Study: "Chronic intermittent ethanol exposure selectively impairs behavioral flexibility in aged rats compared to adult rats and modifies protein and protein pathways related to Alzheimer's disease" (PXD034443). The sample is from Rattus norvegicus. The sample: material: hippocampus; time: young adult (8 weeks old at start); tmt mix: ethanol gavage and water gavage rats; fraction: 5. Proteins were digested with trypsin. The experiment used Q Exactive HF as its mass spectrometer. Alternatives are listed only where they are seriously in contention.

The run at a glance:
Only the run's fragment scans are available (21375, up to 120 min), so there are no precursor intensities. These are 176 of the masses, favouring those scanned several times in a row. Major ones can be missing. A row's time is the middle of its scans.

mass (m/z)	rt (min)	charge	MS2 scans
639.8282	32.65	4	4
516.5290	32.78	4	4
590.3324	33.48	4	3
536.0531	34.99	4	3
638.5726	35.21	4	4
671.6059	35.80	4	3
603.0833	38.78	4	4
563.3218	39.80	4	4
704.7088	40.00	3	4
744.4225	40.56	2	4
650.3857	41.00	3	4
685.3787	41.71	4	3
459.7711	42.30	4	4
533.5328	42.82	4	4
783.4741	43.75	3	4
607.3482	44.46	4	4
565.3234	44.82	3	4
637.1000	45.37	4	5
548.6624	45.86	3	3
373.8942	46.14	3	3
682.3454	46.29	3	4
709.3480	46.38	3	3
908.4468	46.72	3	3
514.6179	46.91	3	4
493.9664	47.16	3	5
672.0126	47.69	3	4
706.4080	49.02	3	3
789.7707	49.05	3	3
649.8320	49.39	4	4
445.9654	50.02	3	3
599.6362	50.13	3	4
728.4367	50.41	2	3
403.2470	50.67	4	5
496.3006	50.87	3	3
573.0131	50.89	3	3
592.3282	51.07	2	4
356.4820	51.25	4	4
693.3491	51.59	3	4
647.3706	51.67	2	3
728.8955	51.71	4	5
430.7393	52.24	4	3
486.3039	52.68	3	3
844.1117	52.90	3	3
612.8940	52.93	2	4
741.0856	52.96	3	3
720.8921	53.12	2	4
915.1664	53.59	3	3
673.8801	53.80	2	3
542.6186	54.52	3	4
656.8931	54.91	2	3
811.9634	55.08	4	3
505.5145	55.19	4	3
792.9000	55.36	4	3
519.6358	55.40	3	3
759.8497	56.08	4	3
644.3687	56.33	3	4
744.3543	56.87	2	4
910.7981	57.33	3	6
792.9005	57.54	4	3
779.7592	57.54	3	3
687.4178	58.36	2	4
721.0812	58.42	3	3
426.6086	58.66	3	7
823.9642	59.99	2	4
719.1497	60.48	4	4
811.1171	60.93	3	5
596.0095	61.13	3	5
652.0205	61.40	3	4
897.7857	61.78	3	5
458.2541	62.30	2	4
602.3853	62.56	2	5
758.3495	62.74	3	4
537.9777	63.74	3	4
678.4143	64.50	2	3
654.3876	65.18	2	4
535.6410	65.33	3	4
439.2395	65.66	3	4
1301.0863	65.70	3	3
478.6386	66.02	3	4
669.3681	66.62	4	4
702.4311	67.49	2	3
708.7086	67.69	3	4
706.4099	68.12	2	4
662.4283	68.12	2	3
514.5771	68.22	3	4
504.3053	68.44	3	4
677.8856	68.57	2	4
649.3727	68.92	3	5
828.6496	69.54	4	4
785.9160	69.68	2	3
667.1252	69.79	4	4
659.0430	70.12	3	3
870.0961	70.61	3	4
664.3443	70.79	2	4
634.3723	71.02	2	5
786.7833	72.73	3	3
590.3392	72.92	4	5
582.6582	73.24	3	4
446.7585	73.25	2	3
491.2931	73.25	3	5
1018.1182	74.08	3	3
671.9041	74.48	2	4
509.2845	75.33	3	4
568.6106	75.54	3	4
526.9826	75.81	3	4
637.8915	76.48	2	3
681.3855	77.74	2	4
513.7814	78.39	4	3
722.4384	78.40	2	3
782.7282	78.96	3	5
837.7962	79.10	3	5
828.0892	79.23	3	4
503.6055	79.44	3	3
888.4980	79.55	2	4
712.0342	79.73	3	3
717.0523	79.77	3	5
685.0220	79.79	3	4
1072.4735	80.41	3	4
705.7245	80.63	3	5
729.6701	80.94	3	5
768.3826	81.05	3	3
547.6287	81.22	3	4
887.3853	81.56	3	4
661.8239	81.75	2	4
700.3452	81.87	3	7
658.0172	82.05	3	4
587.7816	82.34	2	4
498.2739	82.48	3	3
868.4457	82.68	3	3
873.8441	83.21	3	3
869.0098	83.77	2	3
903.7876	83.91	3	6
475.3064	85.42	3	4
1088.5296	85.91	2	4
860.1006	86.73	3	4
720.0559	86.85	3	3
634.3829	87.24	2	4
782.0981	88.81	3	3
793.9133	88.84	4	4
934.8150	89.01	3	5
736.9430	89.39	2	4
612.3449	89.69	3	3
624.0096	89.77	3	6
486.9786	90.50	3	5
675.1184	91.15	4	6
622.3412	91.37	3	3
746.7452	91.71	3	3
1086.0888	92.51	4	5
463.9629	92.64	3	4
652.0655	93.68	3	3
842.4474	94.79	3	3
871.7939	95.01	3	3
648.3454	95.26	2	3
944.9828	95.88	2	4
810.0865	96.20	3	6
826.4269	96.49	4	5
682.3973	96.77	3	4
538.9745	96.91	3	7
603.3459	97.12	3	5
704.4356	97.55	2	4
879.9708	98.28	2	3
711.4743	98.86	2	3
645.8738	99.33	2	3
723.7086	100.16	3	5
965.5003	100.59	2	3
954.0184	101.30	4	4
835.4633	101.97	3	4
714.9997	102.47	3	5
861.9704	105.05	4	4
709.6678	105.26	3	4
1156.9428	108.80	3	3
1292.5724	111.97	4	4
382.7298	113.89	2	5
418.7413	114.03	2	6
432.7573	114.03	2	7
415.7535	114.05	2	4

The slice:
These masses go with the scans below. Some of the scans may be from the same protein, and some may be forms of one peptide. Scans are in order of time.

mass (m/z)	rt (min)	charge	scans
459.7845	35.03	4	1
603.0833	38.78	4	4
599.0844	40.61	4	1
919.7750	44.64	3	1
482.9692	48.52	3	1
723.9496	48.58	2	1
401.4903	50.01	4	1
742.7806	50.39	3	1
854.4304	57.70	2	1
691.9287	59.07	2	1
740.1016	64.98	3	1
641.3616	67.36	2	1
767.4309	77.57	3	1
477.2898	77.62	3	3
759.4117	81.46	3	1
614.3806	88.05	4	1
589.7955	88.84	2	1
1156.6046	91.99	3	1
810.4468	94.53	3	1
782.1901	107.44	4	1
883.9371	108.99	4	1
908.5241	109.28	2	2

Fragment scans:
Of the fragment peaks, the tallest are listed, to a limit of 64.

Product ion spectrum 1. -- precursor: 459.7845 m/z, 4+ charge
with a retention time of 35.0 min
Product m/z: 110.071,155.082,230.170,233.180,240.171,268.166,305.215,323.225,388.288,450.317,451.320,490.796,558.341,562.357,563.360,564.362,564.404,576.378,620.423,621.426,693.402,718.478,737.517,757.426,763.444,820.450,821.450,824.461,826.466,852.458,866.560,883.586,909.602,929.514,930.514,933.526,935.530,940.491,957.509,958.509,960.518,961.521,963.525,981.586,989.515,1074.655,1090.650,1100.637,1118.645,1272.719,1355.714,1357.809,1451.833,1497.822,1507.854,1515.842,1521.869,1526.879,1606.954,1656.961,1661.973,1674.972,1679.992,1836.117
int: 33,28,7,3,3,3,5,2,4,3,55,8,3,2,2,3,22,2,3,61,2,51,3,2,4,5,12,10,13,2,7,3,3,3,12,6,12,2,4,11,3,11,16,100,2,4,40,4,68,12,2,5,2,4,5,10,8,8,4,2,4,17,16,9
Best hit: [TMTpro]-K[TMTpro]EDHPGIK[TMTpro]
ID confidence: 99%
Protein: Glutathione S-transferase omega-1 (Gsto1, Q9Z339)
Fragment matches:
y1	451.320
y2	564.404
y3	621.426
y4	718.478
b1	737.517
b2	866.560
b3	981.586
b4	1118.645
b6	1272.719
b7^2	693.402
b4-H2O	1100.637
a4	1090.650
p	1836.117
PG internal	155.082
PGI internal	268.166
imm H	110.071
cleaved tag	305.215

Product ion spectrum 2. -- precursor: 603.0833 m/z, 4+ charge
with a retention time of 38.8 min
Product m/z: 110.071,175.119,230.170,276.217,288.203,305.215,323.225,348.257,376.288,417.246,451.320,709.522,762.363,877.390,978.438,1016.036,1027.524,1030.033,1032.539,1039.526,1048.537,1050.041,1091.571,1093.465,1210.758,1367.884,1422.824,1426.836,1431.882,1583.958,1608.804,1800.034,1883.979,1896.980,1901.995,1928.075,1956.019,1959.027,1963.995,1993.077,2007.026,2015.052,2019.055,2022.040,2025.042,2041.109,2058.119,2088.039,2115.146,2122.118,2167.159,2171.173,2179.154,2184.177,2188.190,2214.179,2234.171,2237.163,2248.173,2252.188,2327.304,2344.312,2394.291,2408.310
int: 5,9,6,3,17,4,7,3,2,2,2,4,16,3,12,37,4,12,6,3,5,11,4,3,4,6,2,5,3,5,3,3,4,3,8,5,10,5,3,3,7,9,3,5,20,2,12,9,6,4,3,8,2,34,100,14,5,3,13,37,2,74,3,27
Best hit: [TMTpro]-K[TMTpro]M[Oxidation]K[TMTpro]DTDSEEEIR
ID confidence: 90%
Protein: Calmodulin-1 (Calm1, P0DP29) (or a close relative)
Fragment matches:
y1	175.119
y2	288.203
y3	417.246
y6	762.363
y7	877.390
y8	978.438
y9	1093.465
b4	1431.882
b9	1993.077
b10	2122.118
y11-CH4SO	1608.804
b4-CH4SO	1367.884
b6-CH4SO	1583.958
b8-CH4SO	1800.034
b10-CH4SO	2058.119
a1	709.522
cleaved tag	305.215

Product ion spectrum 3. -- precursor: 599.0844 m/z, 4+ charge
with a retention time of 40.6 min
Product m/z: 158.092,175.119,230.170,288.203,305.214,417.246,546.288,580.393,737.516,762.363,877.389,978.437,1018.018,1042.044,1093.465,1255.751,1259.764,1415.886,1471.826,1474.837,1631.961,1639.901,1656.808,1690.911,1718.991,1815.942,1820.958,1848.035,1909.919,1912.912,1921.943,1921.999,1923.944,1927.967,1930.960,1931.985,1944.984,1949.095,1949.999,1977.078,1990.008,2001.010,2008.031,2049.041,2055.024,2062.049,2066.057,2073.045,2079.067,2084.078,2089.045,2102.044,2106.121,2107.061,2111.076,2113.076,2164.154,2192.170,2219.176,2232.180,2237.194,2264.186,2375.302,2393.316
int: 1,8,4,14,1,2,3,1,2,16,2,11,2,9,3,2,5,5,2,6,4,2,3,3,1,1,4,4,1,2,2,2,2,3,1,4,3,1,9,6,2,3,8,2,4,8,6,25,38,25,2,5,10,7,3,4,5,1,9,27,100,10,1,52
Relative to scan 2, the neutral mass is about 16.00 Da lighter. Shared peaks include that scan's y1, y2, y3, y6, y7, y8 and y9. Shifted by that mass: that scan's b4 to 1415.886, b9 to 1977.078, b10 to 2106.121.
Best hit: [TMTpro]-K[TMTpro]MK[TMTpro]DTDSEEEIR
ID confidence: 99%
Protein: Calmodulin-1 (Calm1, P0DP29) (or a close relative)
Fragment matches:
y1	175.119
y2	288.203
y3	417.246
y4	546.288
y6	762.363
y7	877.389
y8	978.437
y9	1093.465
y11	1656.808
b1	737.516
b4	1415.886
b6	1631.961
b7	1718.991
b8	1848.035
b9	1977.078
b10	2106.121
y1-NH3	158.092
a9	1949.095
p	2393.316
cleaved tag	305.214

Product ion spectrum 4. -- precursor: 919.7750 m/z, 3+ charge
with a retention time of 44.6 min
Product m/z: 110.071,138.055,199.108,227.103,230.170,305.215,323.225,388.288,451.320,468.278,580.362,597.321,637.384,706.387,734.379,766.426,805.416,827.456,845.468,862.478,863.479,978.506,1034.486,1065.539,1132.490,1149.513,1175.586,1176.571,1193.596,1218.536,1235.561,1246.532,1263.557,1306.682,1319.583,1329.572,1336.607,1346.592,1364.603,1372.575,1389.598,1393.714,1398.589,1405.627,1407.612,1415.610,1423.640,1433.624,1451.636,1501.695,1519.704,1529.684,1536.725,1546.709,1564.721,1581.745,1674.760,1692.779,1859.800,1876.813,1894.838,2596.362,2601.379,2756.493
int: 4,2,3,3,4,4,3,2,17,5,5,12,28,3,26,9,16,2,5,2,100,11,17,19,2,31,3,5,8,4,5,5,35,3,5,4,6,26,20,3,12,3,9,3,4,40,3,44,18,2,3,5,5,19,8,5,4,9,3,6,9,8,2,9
Best hit: [TMTpro]-YEHANDDNTSLQSDPEGEK[TMTpro]
ID confidence: 99%
Protein: Pyridoxal-dependent decarboxylase domain-containing protein 1 (Pdxdc1, A0A1W2Q6L1)
Fragment matches:
y1	451.320
y2	580.362
y3	637.384
y4	766.426
y5	863.479
y6	978.506
y7	1065.539
y8	1193.596
y9	1306.682
y10	1393.714
b1	468.278
b2	597.321
b3	734.379
b4	805.416
b6	1034.486
b7	1149.513
b8	1263.557
b9	1364.603
b10	1451.636
b11	1564.721
b12	1692.779
b14	1894.838
y5-H2O	845.468
y8-H2O	1175.586
y8-NH3	1176.571
b7-NH3	1132.490
b8-NH3	1246.532
b9-H2O	1346.592
b10-H2O	1433.624
b11-H2O	1546.709
b12-H2O	1674.760
b14-H2O	1876.813
a3	706.387
a8	1235.561
a9	1336.607
a10	1423.640
a11	1536.725
PE-CO internal	199.108
PE internal	227.103
imm H	110.071
cleaved tag	305.215

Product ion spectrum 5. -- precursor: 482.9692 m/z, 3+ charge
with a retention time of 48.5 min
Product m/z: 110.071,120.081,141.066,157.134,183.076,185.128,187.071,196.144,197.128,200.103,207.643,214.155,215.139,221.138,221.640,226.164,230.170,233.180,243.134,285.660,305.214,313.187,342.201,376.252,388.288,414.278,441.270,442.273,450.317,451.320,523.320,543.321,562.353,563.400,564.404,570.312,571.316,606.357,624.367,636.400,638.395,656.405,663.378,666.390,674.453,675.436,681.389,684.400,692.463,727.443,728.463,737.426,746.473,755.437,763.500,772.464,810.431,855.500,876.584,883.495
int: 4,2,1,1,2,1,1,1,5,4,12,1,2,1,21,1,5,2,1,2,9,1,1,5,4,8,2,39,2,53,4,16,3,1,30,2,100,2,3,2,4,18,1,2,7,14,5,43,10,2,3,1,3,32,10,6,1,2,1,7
Best hit: [TMTpro]-HELAQLK[TMTpro]
ID confidence: 99%
Protein: Huntingtin interacting protein 1 related (Hip1r, F1LML7)
Fragment matches:
y1	451.320
y1^2	226.164
y2	564.404
y3	692.463
y4	763.500
y5	876.584
b1	442.273
b1^2	221.640
b2	571.316
b3	684.400
b4	755.437
b5	883.495
y3-H2O	674.453
y3-NH3	675.436
y4-NH3	746.473
b3-H2O	666.390
b4-H2O	737.426
a1	414.278
a2	543.321
a3	656.405
a4	727.443
a5	855.500
LA-CO internal	157.134
LA internal	185.128
AQ internal	200.103
EL-CO internal	215.139
EL internal	243.134
LAQ internal	313.187
imm H	110.071
cleaved tag	305.214

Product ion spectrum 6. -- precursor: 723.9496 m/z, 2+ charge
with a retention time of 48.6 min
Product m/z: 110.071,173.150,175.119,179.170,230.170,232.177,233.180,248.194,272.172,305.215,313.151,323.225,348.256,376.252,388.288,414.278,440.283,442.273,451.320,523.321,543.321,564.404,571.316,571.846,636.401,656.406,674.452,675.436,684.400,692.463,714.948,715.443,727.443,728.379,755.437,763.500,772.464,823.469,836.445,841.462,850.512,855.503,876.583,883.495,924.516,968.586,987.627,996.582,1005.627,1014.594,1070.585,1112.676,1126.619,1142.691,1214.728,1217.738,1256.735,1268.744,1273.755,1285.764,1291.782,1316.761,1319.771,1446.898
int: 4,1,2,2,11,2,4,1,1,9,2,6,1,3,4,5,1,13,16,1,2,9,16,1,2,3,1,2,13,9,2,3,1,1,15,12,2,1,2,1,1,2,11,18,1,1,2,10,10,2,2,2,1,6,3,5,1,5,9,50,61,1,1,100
The same neutral mass as scan 5, in a different charge state and at about the same time. The peaks in common include scan 5's b3, b4, b5, y1, y2, y3, y4 and y5.
Best hit: [TMTpro]-HELAQLK[TMTpro]
ID confidence: 99%
Protein: Huntingtin interacting protein 1 related (Hip1r, F1LML7)
Fragment matches:
y1	451.320
y2	564.404
y3	692.463
y4	763.500
y5	876.583
y6	1005.627
b1	442.273
b2	571.316
b3	684.400
b4	755.437
b5	883.495
b6	996.582
y3-H2O	674.452
y3-NH3	675.436
a1	414.278
a2	543.321
a3	656.406
a4	727.443
a5	855.503
a6	968.586
p-H2O^2	714.948
p-NH3^2	715.443
p	1446.898
imm H	110.071
cleaved tag	305.215

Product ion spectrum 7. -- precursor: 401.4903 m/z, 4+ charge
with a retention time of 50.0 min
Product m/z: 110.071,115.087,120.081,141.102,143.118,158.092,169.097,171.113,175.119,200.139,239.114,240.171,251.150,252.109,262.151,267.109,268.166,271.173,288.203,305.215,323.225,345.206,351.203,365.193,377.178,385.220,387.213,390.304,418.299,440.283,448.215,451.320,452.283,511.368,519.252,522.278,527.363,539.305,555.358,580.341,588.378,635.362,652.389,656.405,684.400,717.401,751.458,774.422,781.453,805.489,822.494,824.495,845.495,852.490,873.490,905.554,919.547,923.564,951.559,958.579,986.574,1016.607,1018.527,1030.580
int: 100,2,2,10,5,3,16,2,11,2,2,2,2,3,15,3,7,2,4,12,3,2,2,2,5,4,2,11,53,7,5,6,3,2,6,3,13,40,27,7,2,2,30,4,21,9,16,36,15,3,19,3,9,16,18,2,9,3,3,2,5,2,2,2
Best hit: [TMTpro]-LHEPAVLHNLR
ID confidence: 99%
Protein: Unconventional myosin-Va (Myo5a, Q9QYF3)
Fragment matches:
y1	175.119
y2	288.203
y4	539.305
y5	652.389
y6	751.458
y7	822.494
y8	919.547
b1	418.299
b2	555.358
b3	684.400
b4	781.453
b5	852.490
b6	951.559
y1-NH3	158.092
y2-NH3	271.173
y3-NH3	385.220
y4-NH3	522.278
y5-NH3	635.362
y9-H2O	1030.580
a1	390.304
a2	527.363
a3	656.405
a5	824.495
a6	923.564
PA-CO internal	141.102
AV-CO internal	143.118
PA internal	169.097
AV internal	171.113
HE-CO internal	239.114
LH internal	251.150
HN internal	252.109
HE internal	267.109
PAV internal	268.166
LHN internal	365.193
imm H	110.071
cleaved tag	305.215

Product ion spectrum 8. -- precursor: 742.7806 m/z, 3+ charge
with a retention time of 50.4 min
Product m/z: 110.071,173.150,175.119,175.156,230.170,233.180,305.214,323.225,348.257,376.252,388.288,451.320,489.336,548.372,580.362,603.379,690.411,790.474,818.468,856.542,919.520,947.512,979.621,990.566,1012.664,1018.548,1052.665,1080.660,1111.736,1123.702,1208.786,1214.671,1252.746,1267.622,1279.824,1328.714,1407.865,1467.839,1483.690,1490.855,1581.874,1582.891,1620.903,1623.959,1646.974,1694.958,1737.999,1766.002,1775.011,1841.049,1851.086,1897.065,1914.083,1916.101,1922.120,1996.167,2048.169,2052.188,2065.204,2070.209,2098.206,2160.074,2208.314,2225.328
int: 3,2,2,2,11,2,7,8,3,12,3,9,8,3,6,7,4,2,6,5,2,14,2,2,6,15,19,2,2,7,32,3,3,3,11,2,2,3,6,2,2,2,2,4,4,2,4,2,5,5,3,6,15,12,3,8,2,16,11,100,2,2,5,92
Best hit: [TMTpro]-AINSQEAPVK[TMTpro]EK[TMTpro]
ID confidence: 99%
Protein: Huntingtin interacting protein 1 related (Hip1r, F1LML7)
Fragment matches:
y1	451.320
y2	580.362
y3	1012.664
y4	1111.736
y5	1208.786
y6	1279.824
y9	1623.959
y10	1737.999
y11	1851.086
b1	376.252
b2	489.336
b3	603.379
b4	690.411
b5	818.468
b6	947.512
b7	1018.548
b9	1214.671
b10	1646.974
a1	348.257
a5	790.474
a6	919.520
cleaved tag	305.214

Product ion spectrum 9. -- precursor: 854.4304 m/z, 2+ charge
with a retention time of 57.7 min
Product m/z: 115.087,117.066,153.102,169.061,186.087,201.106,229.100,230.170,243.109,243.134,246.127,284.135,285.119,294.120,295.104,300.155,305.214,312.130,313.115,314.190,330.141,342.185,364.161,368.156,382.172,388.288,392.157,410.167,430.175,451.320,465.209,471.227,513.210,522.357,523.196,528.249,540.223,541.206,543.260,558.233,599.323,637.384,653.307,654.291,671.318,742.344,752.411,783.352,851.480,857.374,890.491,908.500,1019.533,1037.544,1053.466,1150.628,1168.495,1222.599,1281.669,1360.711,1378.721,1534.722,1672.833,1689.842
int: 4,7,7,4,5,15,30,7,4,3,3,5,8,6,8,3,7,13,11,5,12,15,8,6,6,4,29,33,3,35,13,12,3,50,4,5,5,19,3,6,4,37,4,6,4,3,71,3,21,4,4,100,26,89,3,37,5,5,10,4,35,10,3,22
Best hit: QGGSPMIEGVDDAK[TMTpro]
ID confidence: 99%
Protein: Unconventional myosin-Va (Myo5a, Q9QYF3)
Fragment matches:
y1	451.320
y2	522.357
y3	637.384
y4	752.411
y5	851.480
y6	908.500
y7	1037.544
y8	1150.628
y9	1281.669
y10	1378.721
b2	186.087
b3	243.109
b4	330.141
b6	558.233
b7	671.318
y6-H2O	890.491
y7-H2O	1019.533
y10-H2O	1360.711
b2-NH3	169.061
b4-H2O	312.130
b4-NH3	313.115
b5-NH3	410.167
b6-H2O	540.223
b6-NH3	541.206
b7-H2O	653.307
b7-NH3	654.291
b11-H2O	1053.466
b12-H2O	1168.495
PM-CO internal	201.106
PM internal	229.100
IE internal	243.134
IEG internal	300.155
PMI internal	342.185
PMIE internal	471.227
PMIEG internal	528.249
cleaved tag	305.214

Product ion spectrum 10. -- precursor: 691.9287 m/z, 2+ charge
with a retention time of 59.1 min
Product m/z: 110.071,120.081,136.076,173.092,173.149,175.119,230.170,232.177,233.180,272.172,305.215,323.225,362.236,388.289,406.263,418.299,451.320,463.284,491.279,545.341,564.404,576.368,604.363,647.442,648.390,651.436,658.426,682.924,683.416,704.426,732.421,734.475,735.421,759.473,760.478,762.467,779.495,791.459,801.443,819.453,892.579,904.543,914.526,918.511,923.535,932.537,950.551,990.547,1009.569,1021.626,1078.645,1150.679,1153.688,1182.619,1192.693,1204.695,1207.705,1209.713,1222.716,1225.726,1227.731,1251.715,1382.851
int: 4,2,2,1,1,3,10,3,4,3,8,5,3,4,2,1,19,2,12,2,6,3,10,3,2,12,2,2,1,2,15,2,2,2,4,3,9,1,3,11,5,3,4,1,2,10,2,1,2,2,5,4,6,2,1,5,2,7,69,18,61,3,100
Best hit: [TMTpro]-GEIQSLK[TMTpro]
ID confidence: 99%
Protein: Unconventional myosin-Va (Myo5a, Q9QYF3)
Fragment matches:
y1	451.320
y2	564.404
y3	651.436
y4	779.495
y5	892.579
y6	1021.626
b1	362.236
b2	491.279
b3	604.363
b4	732.421
b5	819.453
b6	932.537
y4-NH3	762.467
b5-H2O	801.443
b6-H2O	914.526
a2	463.284
a3	576.368
a4	704.426
a5	791.459
a6	904.543
p-H2O^2	682.924
p-NH3^2	683.416
p	1382.851
cleaved tag	305.215

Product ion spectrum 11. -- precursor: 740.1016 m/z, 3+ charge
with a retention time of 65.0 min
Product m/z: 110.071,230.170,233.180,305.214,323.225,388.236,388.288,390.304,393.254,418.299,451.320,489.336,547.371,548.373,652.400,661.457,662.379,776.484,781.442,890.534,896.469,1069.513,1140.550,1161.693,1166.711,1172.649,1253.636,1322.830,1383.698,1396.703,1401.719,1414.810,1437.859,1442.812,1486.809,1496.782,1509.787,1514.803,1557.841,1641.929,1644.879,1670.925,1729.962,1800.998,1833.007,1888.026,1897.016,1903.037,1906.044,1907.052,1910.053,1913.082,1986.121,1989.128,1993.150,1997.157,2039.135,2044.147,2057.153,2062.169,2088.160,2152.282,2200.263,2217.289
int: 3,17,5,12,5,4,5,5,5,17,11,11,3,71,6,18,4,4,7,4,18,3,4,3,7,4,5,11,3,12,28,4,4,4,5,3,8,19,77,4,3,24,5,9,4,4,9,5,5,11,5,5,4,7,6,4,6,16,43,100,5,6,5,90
Best hit: [TMTpro]-LAYEDK[TMTpro]NDIPK[TMTpro]
ID confidence: 99%
Protein: Lactoylglutathione lyase (Glo1, Q6P7Q4)
Fragment matches:
y1	451.320
y2	548.373
y3	661.457
y4	776.484
y5	890.534
y6	1322.830
y7	1437.859
y9	1729.962
y10	1800.998
b1	418.299
b2	489.336
b3	652.400
b4	781.442
b5	896.469
b7	1442.812
b8	1557.841
b9	1670.925
a1	390.304
a7	1414.810
DK[TMTpro]N internal	662.379
cleaved tag	305.214

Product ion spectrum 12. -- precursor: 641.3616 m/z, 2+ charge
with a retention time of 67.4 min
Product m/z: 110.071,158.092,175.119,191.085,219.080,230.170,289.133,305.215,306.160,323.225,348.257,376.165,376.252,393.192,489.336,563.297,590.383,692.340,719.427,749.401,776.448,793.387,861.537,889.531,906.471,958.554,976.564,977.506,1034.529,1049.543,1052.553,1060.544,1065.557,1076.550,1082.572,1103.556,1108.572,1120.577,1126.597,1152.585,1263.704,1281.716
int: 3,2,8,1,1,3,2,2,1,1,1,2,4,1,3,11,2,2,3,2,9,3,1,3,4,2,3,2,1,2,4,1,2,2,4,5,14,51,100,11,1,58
Best hit: [TMTpro]-ALTEGLSMR
ID confidence: 99%
Protein: SLIT-ROBO Rho GTPase activating protein 3 (Srgap3, A0A8I6GHT9)
Fragment matches:
y1	175.119
y2	306.160
y3	393.192
y5	563.297
y6	692.340
y7	793.387
y8	906.471
b1	376.252
b2	489.336
b3	590.383
b4	719.427
b5	776.448
b6	889.531
b7	976.564
y1-NH3	158.092
y2-NH3	289.133
y3-NH3	376.165
b7-H2O	958.554
a1	348.257
a6	861.537
p	1281.716
cleaved tag	305.215

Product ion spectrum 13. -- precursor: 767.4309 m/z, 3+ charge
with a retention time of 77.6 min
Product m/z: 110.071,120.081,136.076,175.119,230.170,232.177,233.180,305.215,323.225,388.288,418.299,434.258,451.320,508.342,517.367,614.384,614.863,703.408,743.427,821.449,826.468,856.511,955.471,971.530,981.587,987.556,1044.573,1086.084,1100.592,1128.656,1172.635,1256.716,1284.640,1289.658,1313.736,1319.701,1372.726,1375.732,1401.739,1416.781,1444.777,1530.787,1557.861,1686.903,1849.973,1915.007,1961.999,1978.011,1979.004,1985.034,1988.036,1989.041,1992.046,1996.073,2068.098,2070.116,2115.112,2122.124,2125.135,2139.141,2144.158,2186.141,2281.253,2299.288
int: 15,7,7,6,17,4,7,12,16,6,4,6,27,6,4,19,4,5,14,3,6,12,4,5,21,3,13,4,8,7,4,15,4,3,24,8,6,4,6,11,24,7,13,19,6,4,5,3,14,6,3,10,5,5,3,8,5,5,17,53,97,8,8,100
Best hit: [TMTpro]-EK[TMTpro]DFQGMLEYK[TMTpro]
ID confidence: 99%
Protein: a variant or close relative of Unconventional myosin-Va (Myo5a, Q9QYF3)
Fragment matches:
y1	451.320
y2	614.384
y3	743.427
y4	856.511
y5	987.556
y6	1044.573
y7	1172.635
y8	1319.701
b1	434.258
b3	981.587
b4	1128.656
b5	1256.716
b6	1313.736
b7	1444.777
b8	1557.861
b9	1686.903
b10	1849.973
a7	1416.781
imm F	120.081
imm Y	136.076
cleaved tag	305.215

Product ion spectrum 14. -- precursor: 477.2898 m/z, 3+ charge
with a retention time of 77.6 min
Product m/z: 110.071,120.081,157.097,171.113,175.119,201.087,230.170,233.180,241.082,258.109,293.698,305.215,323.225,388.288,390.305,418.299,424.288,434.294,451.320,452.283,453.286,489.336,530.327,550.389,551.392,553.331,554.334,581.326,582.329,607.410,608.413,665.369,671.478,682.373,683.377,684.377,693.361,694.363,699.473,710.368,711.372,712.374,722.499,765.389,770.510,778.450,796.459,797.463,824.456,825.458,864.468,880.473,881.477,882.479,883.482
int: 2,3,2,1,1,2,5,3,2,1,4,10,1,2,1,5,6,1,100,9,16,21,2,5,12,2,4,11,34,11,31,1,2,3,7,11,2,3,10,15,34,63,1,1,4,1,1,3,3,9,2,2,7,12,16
Best hit: [TMTpro]-FEELGVK[TMTpro]
ID confidence: 99%
Protein: Lactoylglutathione lyase (Glo1, Q6P7Q4)
Fragment matches:
y1	451.320
y2	550.389
y3	607.410
b1	452.283
b2	581.326
b3	710.368
b5	880.473
y1-NH3	434.294
a1	424.288
a2	553.331
a3	682.373
imm F	120.081
cleaved tag	305.215

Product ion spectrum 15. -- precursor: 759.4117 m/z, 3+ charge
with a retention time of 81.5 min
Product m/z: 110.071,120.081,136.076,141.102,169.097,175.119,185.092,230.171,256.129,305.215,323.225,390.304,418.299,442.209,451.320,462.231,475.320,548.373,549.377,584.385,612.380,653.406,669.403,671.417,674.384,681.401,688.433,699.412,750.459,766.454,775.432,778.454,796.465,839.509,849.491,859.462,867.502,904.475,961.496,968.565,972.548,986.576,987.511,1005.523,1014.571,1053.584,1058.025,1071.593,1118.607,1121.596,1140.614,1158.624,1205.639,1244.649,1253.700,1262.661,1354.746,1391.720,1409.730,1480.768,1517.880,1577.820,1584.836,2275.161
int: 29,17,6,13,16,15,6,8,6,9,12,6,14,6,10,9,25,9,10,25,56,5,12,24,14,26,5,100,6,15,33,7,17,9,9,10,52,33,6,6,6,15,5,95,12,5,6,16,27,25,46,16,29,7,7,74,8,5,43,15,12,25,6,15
Best hit: [TMTpro]-LGHSPAFGSITETIVTGER
ID confidence: 99%
Protein: Leucine-rich repeat transmembrane protein FLRT3 (Flrt3, B1H234)
Fragment matches:
y1	175.119
y4	462.231
y6	674.384
y7	775.432
y8	904.475
y9	1005.523
y10	1118.607
y11	1205.639
y12	1262.661
y13	1409.730
y14	1480.768
y15	1577.820
b1	418.299
b2	475.320
b3	612.380
b4	699.412
b5	796.465
b6	867.502
b7	1014.571
b8	1071.593
b9	1158.624
y9-H2O	987.511
y12-H2O	1244.649
y13-H2O	1391.720
b4-H2O	681.401
b5-H2O	778.454
b6-H2O	849.491
b8-H2O	1053.584
b9-H2O	1140.614
b10-H2O	1253.700
b11-H2O	1354.746
b13-H2O	1584.836
a1	390.304
a3	584.385
a4	671.417
a6	839.509
a7	986.576
PA-CO internal	141.102
PA internal	169.097
SP internal	185.092
SPA internal	256.129
imm H	110.071
imm F	120.081
cleaved tag	305.215

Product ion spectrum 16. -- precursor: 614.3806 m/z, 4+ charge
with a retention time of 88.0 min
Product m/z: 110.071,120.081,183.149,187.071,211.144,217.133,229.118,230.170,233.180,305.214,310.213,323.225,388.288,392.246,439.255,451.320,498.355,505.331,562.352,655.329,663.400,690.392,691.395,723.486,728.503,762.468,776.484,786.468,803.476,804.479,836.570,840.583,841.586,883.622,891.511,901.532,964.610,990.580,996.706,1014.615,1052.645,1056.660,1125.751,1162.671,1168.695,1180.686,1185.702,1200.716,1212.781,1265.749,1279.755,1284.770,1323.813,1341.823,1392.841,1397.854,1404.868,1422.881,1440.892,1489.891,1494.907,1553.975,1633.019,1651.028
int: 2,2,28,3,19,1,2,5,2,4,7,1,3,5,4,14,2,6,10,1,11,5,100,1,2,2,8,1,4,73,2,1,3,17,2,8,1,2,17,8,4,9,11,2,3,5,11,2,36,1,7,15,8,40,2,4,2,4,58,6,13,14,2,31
Best hit: [TMTpro]-SLGEIPIVESEIK[TMTpro]K[TMTpro]
ID confidence: 99%
Protein: Coatomer subunit beta (Copb1, P23514)
Fragment matches:
y1	451.320
y2	883.622
y3	996.706
y4	1125.751
y5	1212.781
y6	1341.823
y7	1440.892
y8	1553.975
y9	1651.028
b1	392.246
b2	505.331
b3	562.352
b4	691.395
b5	804.479
b6	901.532
b7	1014.615
y6-H2O	1323.813
y7-H2O	1422.881
y9-H2O	1633.019
b5-H2O	786.468
a4	663.400
a5	776.484
IP-CO internal	183.149
GE internal	187.071
IP internal	211.144
VE internal	229.118
PIV internal	310.213
PIVE internal	439.255
PIVESE internal	655.329
SEIK[TMTpro] internal	762.468
cleaved tag	305.214

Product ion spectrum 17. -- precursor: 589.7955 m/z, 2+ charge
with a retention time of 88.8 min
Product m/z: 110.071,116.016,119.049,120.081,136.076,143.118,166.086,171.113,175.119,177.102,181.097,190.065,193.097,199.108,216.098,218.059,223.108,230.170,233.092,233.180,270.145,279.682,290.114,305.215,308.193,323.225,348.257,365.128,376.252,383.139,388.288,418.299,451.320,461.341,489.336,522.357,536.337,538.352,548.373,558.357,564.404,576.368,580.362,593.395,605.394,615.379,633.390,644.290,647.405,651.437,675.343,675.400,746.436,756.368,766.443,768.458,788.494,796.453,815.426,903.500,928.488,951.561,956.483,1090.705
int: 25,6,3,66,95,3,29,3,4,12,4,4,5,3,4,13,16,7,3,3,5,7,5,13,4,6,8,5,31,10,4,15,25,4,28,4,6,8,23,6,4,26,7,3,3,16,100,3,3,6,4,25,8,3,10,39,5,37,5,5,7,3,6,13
Best hit: [TMTpro]-ALSGYC[Carbamidomethyl]GF
ID confidence: 99%
Protein: Coatomer subunit beta (Copb1, P23514)
Fragment matches:
y1	166.086
y2	223.108
y3	383.139
b1	376.252
b2	489.336
b3	576.368
b4	633.390
b5	796.453
b6	956.483
y3-H2O	365.128
b3-H2O	558.357
b4-H2O	615.379
a1	348.257
a2	461.341
a3	548.373
a4	605.394
a5	768.458
a6	928.488
C[Carbamidomethyl]G-CO internal	190.065
C[Carbamidomethyl]G internal	218.059
imm F	120.081
imm Y	136.076
cleaved tag	305.215

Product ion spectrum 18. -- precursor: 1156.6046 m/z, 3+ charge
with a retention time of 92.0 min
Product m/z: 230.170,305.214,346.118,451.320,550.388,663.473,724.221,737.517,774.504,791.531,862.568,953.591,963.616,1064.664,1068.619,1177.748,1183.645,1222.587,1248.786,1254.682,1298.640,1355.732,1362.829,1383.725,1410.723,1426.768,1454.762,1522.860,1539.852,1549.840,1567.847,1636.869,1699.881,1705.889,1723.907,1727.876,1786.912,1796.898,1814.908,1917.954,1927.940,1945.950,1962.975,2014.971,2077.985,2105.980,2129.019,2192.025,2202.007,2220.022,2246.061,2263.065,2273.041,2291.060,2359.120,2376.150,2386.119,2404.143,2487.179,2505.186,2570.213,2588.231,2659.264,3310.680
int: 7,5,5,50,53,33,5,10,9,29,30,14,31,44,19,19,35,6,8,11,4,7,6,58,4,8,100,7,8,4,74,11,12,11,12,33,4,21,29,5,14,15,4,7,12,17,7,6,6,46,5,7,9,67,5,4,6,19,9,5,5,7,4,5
Best hit: [TMTpro]-K[TMTpro]TDDDAEAIC[Carbamidomethyl]SMC[Carbamidomethyl]NALTTAQIVK[TMTpro]
ID confidence: 99%
Protein: Unconventional myosin-Va (Myo5a, Q9QYF3)
Fragment matches:
y1	451.320
y2	550.388
y3	663.473
y4	791.531
y5	862.568
y6	963.616
y7	1064.664
y8	1177.748
y9	1248.786
y10	1362.829
y11	1522.860
b1	737.517
b3	953.591
b4	1068.619
b5	1183.645
b6	1254.682
b7	1383.725
b8	1454.762
b9	1567.847
b10	1727.876
b11	1814.908
b12	1945.950
b13	2105.980
b14	2220.022
b15	2291.060
b16	2404.143
b17	2505.186
y4-NH3	774.504
y12-NH3	1636.869
y13-NH3	1723.907
b9-H2O	1549.840
b11-H2O	1796.898
b12-H2O	1927.940
b14-H2O	2202.007
b15-H2O	2273.041
b16-H2O	2386.119
b17-H2O	2487.179
b18-H2O	2588.231
b19-H2O	2659.264
a7	1355.732
a8	1426.768
a9	1539.852
a10	1699.881
a11	1786.912
a12	1917.954
a13	2077.985
a14	2192.025
a15	2263.065
a16	2376.150
C[Carbamidomethyl]NA internal	346.118
cleaved tag	305.214

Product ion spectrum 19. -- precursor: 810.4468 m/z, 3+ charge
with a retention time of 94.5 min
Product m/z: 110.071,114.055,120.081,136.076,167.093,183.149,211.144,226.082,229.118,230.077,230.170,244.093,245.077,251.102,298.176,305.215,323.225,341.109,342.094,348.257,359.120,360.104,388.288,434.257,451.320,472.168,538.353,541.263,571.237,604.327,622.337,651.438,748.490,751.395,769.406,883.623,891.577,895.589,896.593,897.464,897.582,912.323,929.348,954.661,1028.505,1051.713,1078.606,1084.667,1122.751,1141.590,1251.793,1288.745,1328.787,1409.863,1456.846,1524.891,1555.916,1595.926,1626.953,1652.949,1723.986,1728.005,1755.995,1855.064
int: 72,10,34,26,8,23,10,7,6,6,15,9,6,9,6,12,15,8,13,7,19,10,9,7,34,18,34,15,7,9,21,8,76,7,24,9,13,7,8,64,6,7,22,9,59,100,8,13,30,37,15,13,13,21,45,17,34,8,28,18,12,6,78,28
Best hit: [TMTpro]-ETSFQMLPISNEPISK[TMTpro]
ID confidence: 99%
Protein: Leucine-rich repeat transmembrane protein FLRT3 (Flrt3, B1H234)
Fragment matches:
y1	451.320
y2	538.353
y3	651.438
y4	748.490
y7	1078.606
y9	1288.745
b1	434.257
b3	622.337
b4	769.406
b5	897.464
b6	1028.505
b7	1141.590
b3-H2O	604.327
b4-H2O	751.395
PIS internal	298.176
PISNE internal	541.263
imm F	120.081
cleaved tag	305.215

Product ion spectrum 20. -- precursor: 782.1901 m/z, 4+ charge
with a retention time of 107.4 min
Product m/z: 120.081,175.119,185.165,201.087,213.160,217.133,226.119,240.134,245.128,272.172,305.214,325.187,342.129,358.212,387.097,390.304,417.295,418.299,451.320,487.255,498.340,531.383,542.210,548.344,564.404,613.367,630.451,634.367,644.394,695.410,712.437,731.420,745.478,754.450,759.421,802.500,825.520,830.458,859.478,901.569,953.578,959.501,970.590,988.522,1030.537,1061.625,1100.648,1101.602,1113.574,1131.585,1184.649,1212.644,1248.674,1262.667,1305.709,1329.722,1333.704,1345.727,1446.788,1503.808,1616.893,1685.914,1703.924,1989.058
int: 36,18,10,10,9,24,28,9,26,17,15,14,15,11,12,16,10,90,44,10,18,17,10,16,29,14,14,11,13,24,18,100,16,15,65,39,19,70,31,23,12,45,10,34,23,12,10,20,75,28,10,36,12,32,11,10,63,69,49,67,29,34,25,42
Best hit: no peptide assigned
A peptide near this m/z would explain some peaks: [TMTpro]-IPEDAEATVVLVGSVPFLEQPAAAFVR, charge 4, m/z 783.18; its peaks: y1 175.119, y6 634.367, b3 644.394, y7 731.420, b4 759.421, b5 830.458, y8 859.478, b6 959.501, y9 988.522, b7 1030.537, y10 1101.602, b8 1131.585, y11 1248.674, b10 1329.722, y12 1345.727

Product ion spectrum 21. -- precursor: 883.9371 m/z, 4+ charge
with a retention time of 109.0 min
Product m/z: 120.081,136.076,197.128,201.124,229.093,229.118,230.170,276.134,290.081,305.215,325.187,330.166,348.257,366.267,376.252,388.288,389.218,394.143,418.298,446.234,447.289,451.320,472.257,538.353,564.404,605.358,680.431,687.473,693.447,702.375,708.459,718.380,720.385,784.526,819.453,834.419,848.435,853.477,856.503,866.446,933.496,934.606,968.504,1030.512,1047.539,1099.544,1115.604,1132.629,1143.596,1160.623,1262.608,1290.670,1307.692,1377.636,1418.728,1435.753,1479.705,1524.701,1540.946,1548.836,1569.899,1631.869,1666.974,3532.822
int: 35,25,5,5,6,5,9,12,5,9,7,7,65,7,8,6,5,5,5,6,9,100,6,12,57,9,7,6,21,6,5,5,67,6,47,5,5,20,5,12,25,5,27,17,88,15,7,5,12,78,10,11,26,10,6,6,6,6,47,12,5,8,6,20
Best hit: [TMTpro]-AAGTDVNNIFQLTVEMFDYMDC[Carbamidomethyl]ELK[TMTpro]
ID confidence: 99%
Protein: Huntingtin interacting protein 1 related (Hip1r, F1LML7)
Fragment matches:
y1	451.320
y2	564.404
y3	693.447
y4	853.477
y5	968.504
y6	1099.544
y7	1262.608
y8	1377.636
y9	1524.701
b1	376.252
b2	447.289
b4	605.358
b5	720.385
b6	819.453
b7	933.496
b8	1047.539
b9	1160.623
b10	1307.692
b11	1435.753
b12	1548.836
b5-H2O	702.375
b8-NH3	1030.512
b9-NH3	1143.596
b10-NH3	1290.670
b11-NH3	1418.728
b13-H2O	1631.869
a1	348.257
a9	1132.629
TV internal	201.124
NN internal	229.093
VE internal	229.118
FQ internal	276.134
C[Carbamidomethyl]E internal	290.081
TVE internal	330.166
IFQ internal	389.218
MFD internal	394.143
imm F	120.081
imm Y	136.076
cleaved tag	305.215

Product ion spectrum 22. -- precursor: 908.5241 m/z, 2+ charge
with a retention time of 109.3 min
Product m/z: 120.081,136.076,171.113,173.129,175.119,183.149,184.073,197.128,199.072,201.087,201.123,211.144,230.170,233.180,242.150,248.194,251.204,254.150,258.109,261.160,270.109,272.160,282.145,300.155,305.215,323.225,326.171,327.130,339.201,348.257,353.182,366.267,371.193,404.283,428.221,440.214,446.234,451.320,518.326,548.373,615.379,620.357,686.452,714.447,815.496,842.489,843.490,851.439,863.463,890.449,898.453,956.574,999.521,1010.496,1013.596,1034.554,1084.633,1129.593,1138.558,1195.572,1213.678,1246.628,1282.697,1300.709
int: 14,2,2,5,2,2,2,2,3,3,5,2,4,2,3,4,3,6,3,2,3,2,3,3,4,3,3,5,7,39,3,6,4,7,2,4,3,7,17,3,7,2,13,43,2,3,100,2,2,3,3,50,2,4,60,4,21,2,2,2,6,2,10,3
Best hit: [TMTpro]-VNPVEIGAESLASLL
ID confidence: 99%
Protein: Zero beta-globin (Q63011)
Fragment matches:
b1	404.283
b2	518.326
b3	615.379
b4	714.447
b5	843.490
b6	956.574
b7	1013.596
b8	1084.633
b9	1213.678
b10	1300.709
b10-H2O	1282.697
a4	686.452
a5	815.496
IG internal	171.113
SL-CO internal	173.129
PV internal	197.128
AE internal	201.087
SL internal	201.123
IGA internal	242.150
SLA-H2O internal	254.150
GAE internal	258.109
SLA internal	272.160
EIG-H2O internal	282.145
EIG internal	300.155
PVE internal	326.171
EIGA internal	371.193
NPVE internal	440.214
cleaved tag	305.215

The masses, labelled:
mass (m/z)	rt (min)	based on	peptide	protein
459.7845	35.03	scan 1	[TMTpro]-K[TMTpro]EDHPGIK[TMTpro]	Gsto1
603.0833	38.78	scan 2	[TMTpro]-K[TMTpro]M[Oxidation]K[TMTpro]DTDSEEEIR	Calm1 (or a close relative)
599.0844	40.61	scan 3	[TMTpro]-K[TMTpro]MK[TMTpro]DTDSEEEIR	Calm1 (or a close relative)
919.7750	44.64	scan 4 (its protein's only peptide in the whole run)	[TMTpro]-YEHANDDNTSLQSDPEGEK[TMTpro]	Pdxdc1 (rests on one peptide)
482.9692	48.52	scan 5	[TMTpro]-HELAQLK[TMTpro]	Hip1r
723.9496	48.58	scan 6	[TMTpro]-HELAQLK[TMTpro]	Hip1r
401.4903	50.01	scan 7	[TMTpro]-LHEPAVLHNLR	Myo5a
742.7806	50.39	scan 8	[TMTpro]-AINSQEAPVK[TMTpro]EK[TMTpro]	Hip1r
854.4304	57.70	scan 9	QGGSPMIEGVDDAK[TMTpro]	Myo5a
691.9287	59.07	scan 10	[TMTpro]-GEIQSLK[TMTpro]	Myo5a
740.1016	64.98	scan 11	[TMTpro]-LAYEDK[TMTpro]NDIPK[TMTpro]	Glo1
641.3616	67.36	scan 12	[TMTpro]-ALTEGLSMR	Srgap3
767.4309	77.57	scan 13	[TMTpro]-EK[TMTpro]DFQGMLEYK[TMTpro]	a variant or close relative of Myo5a
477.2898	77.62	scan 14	[TMTpro]-FEELGVK[TMTpro]	Glo1
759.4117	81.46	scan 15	[TMTpro]-LGHSPAFGSITETIVTGER	Flrt3
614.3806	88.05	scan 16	[TMTpro]-SLGEIPIVESEIK[TMTpro]K[TMTpro]	Copb1
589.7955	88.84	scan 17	[TMTpro]-ALSGYC[Carbamidomethyl]GF	Copb1
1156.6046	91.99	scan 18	[TMTpro]-K[TMTpro]TDDDAEAIC[Carbamidomethyl]SMC[Carbamidomethyl]NALTTAQIVK[TMTpro]	Myo5a
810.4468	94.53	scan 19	[TMTpro]-ETSFQMLPISNEPISK[TMTpro]	Flrt3
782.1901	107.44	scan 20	not assigned	-
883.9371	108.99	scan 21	[TMTpro]-AAGTDVNNIFQLTVEMFDYMDC[Carbamidomethyl]ELK[TMTpro]	Hip1r
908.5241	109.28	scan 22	[TMTpro]-VNPVEIGAESLASLL	Zero beta-globin (Q63011)

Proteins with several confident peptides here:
- Scans 5, 6, 8 and 21: 3 peptides of Huntingtin interacting protein 1 related (Hip1r, F1LML7). These scans cover residues 38-49, 164-188 and 415-421 of its 1073 residues.
- Scans 7, 9, 10, 13 and 18: 5 peptides of Unconventional myosin-Va (Myo5a, Q9QYF3) or of its close relatives.
- Scans 11 and 14: 2 peptides of Lactoylglutathione lyase (Glo1, Q6P7Q4). These scans cover residues 73-83 and 142-148 of its 184 residues.
- Scans 15 and 19: 2 peptides of Leucine-rich repeat transmembrane protein FLRT3 (Flrt3, B1H234). These scans cover residues 443-461 and 591-606 of its 649 residues.
- Scans 16 and 17: 2 peptides of Coatomer subunit beta (Copb1, P23514). These scans cover residues 482-495 and 883-890 of its 953 residues.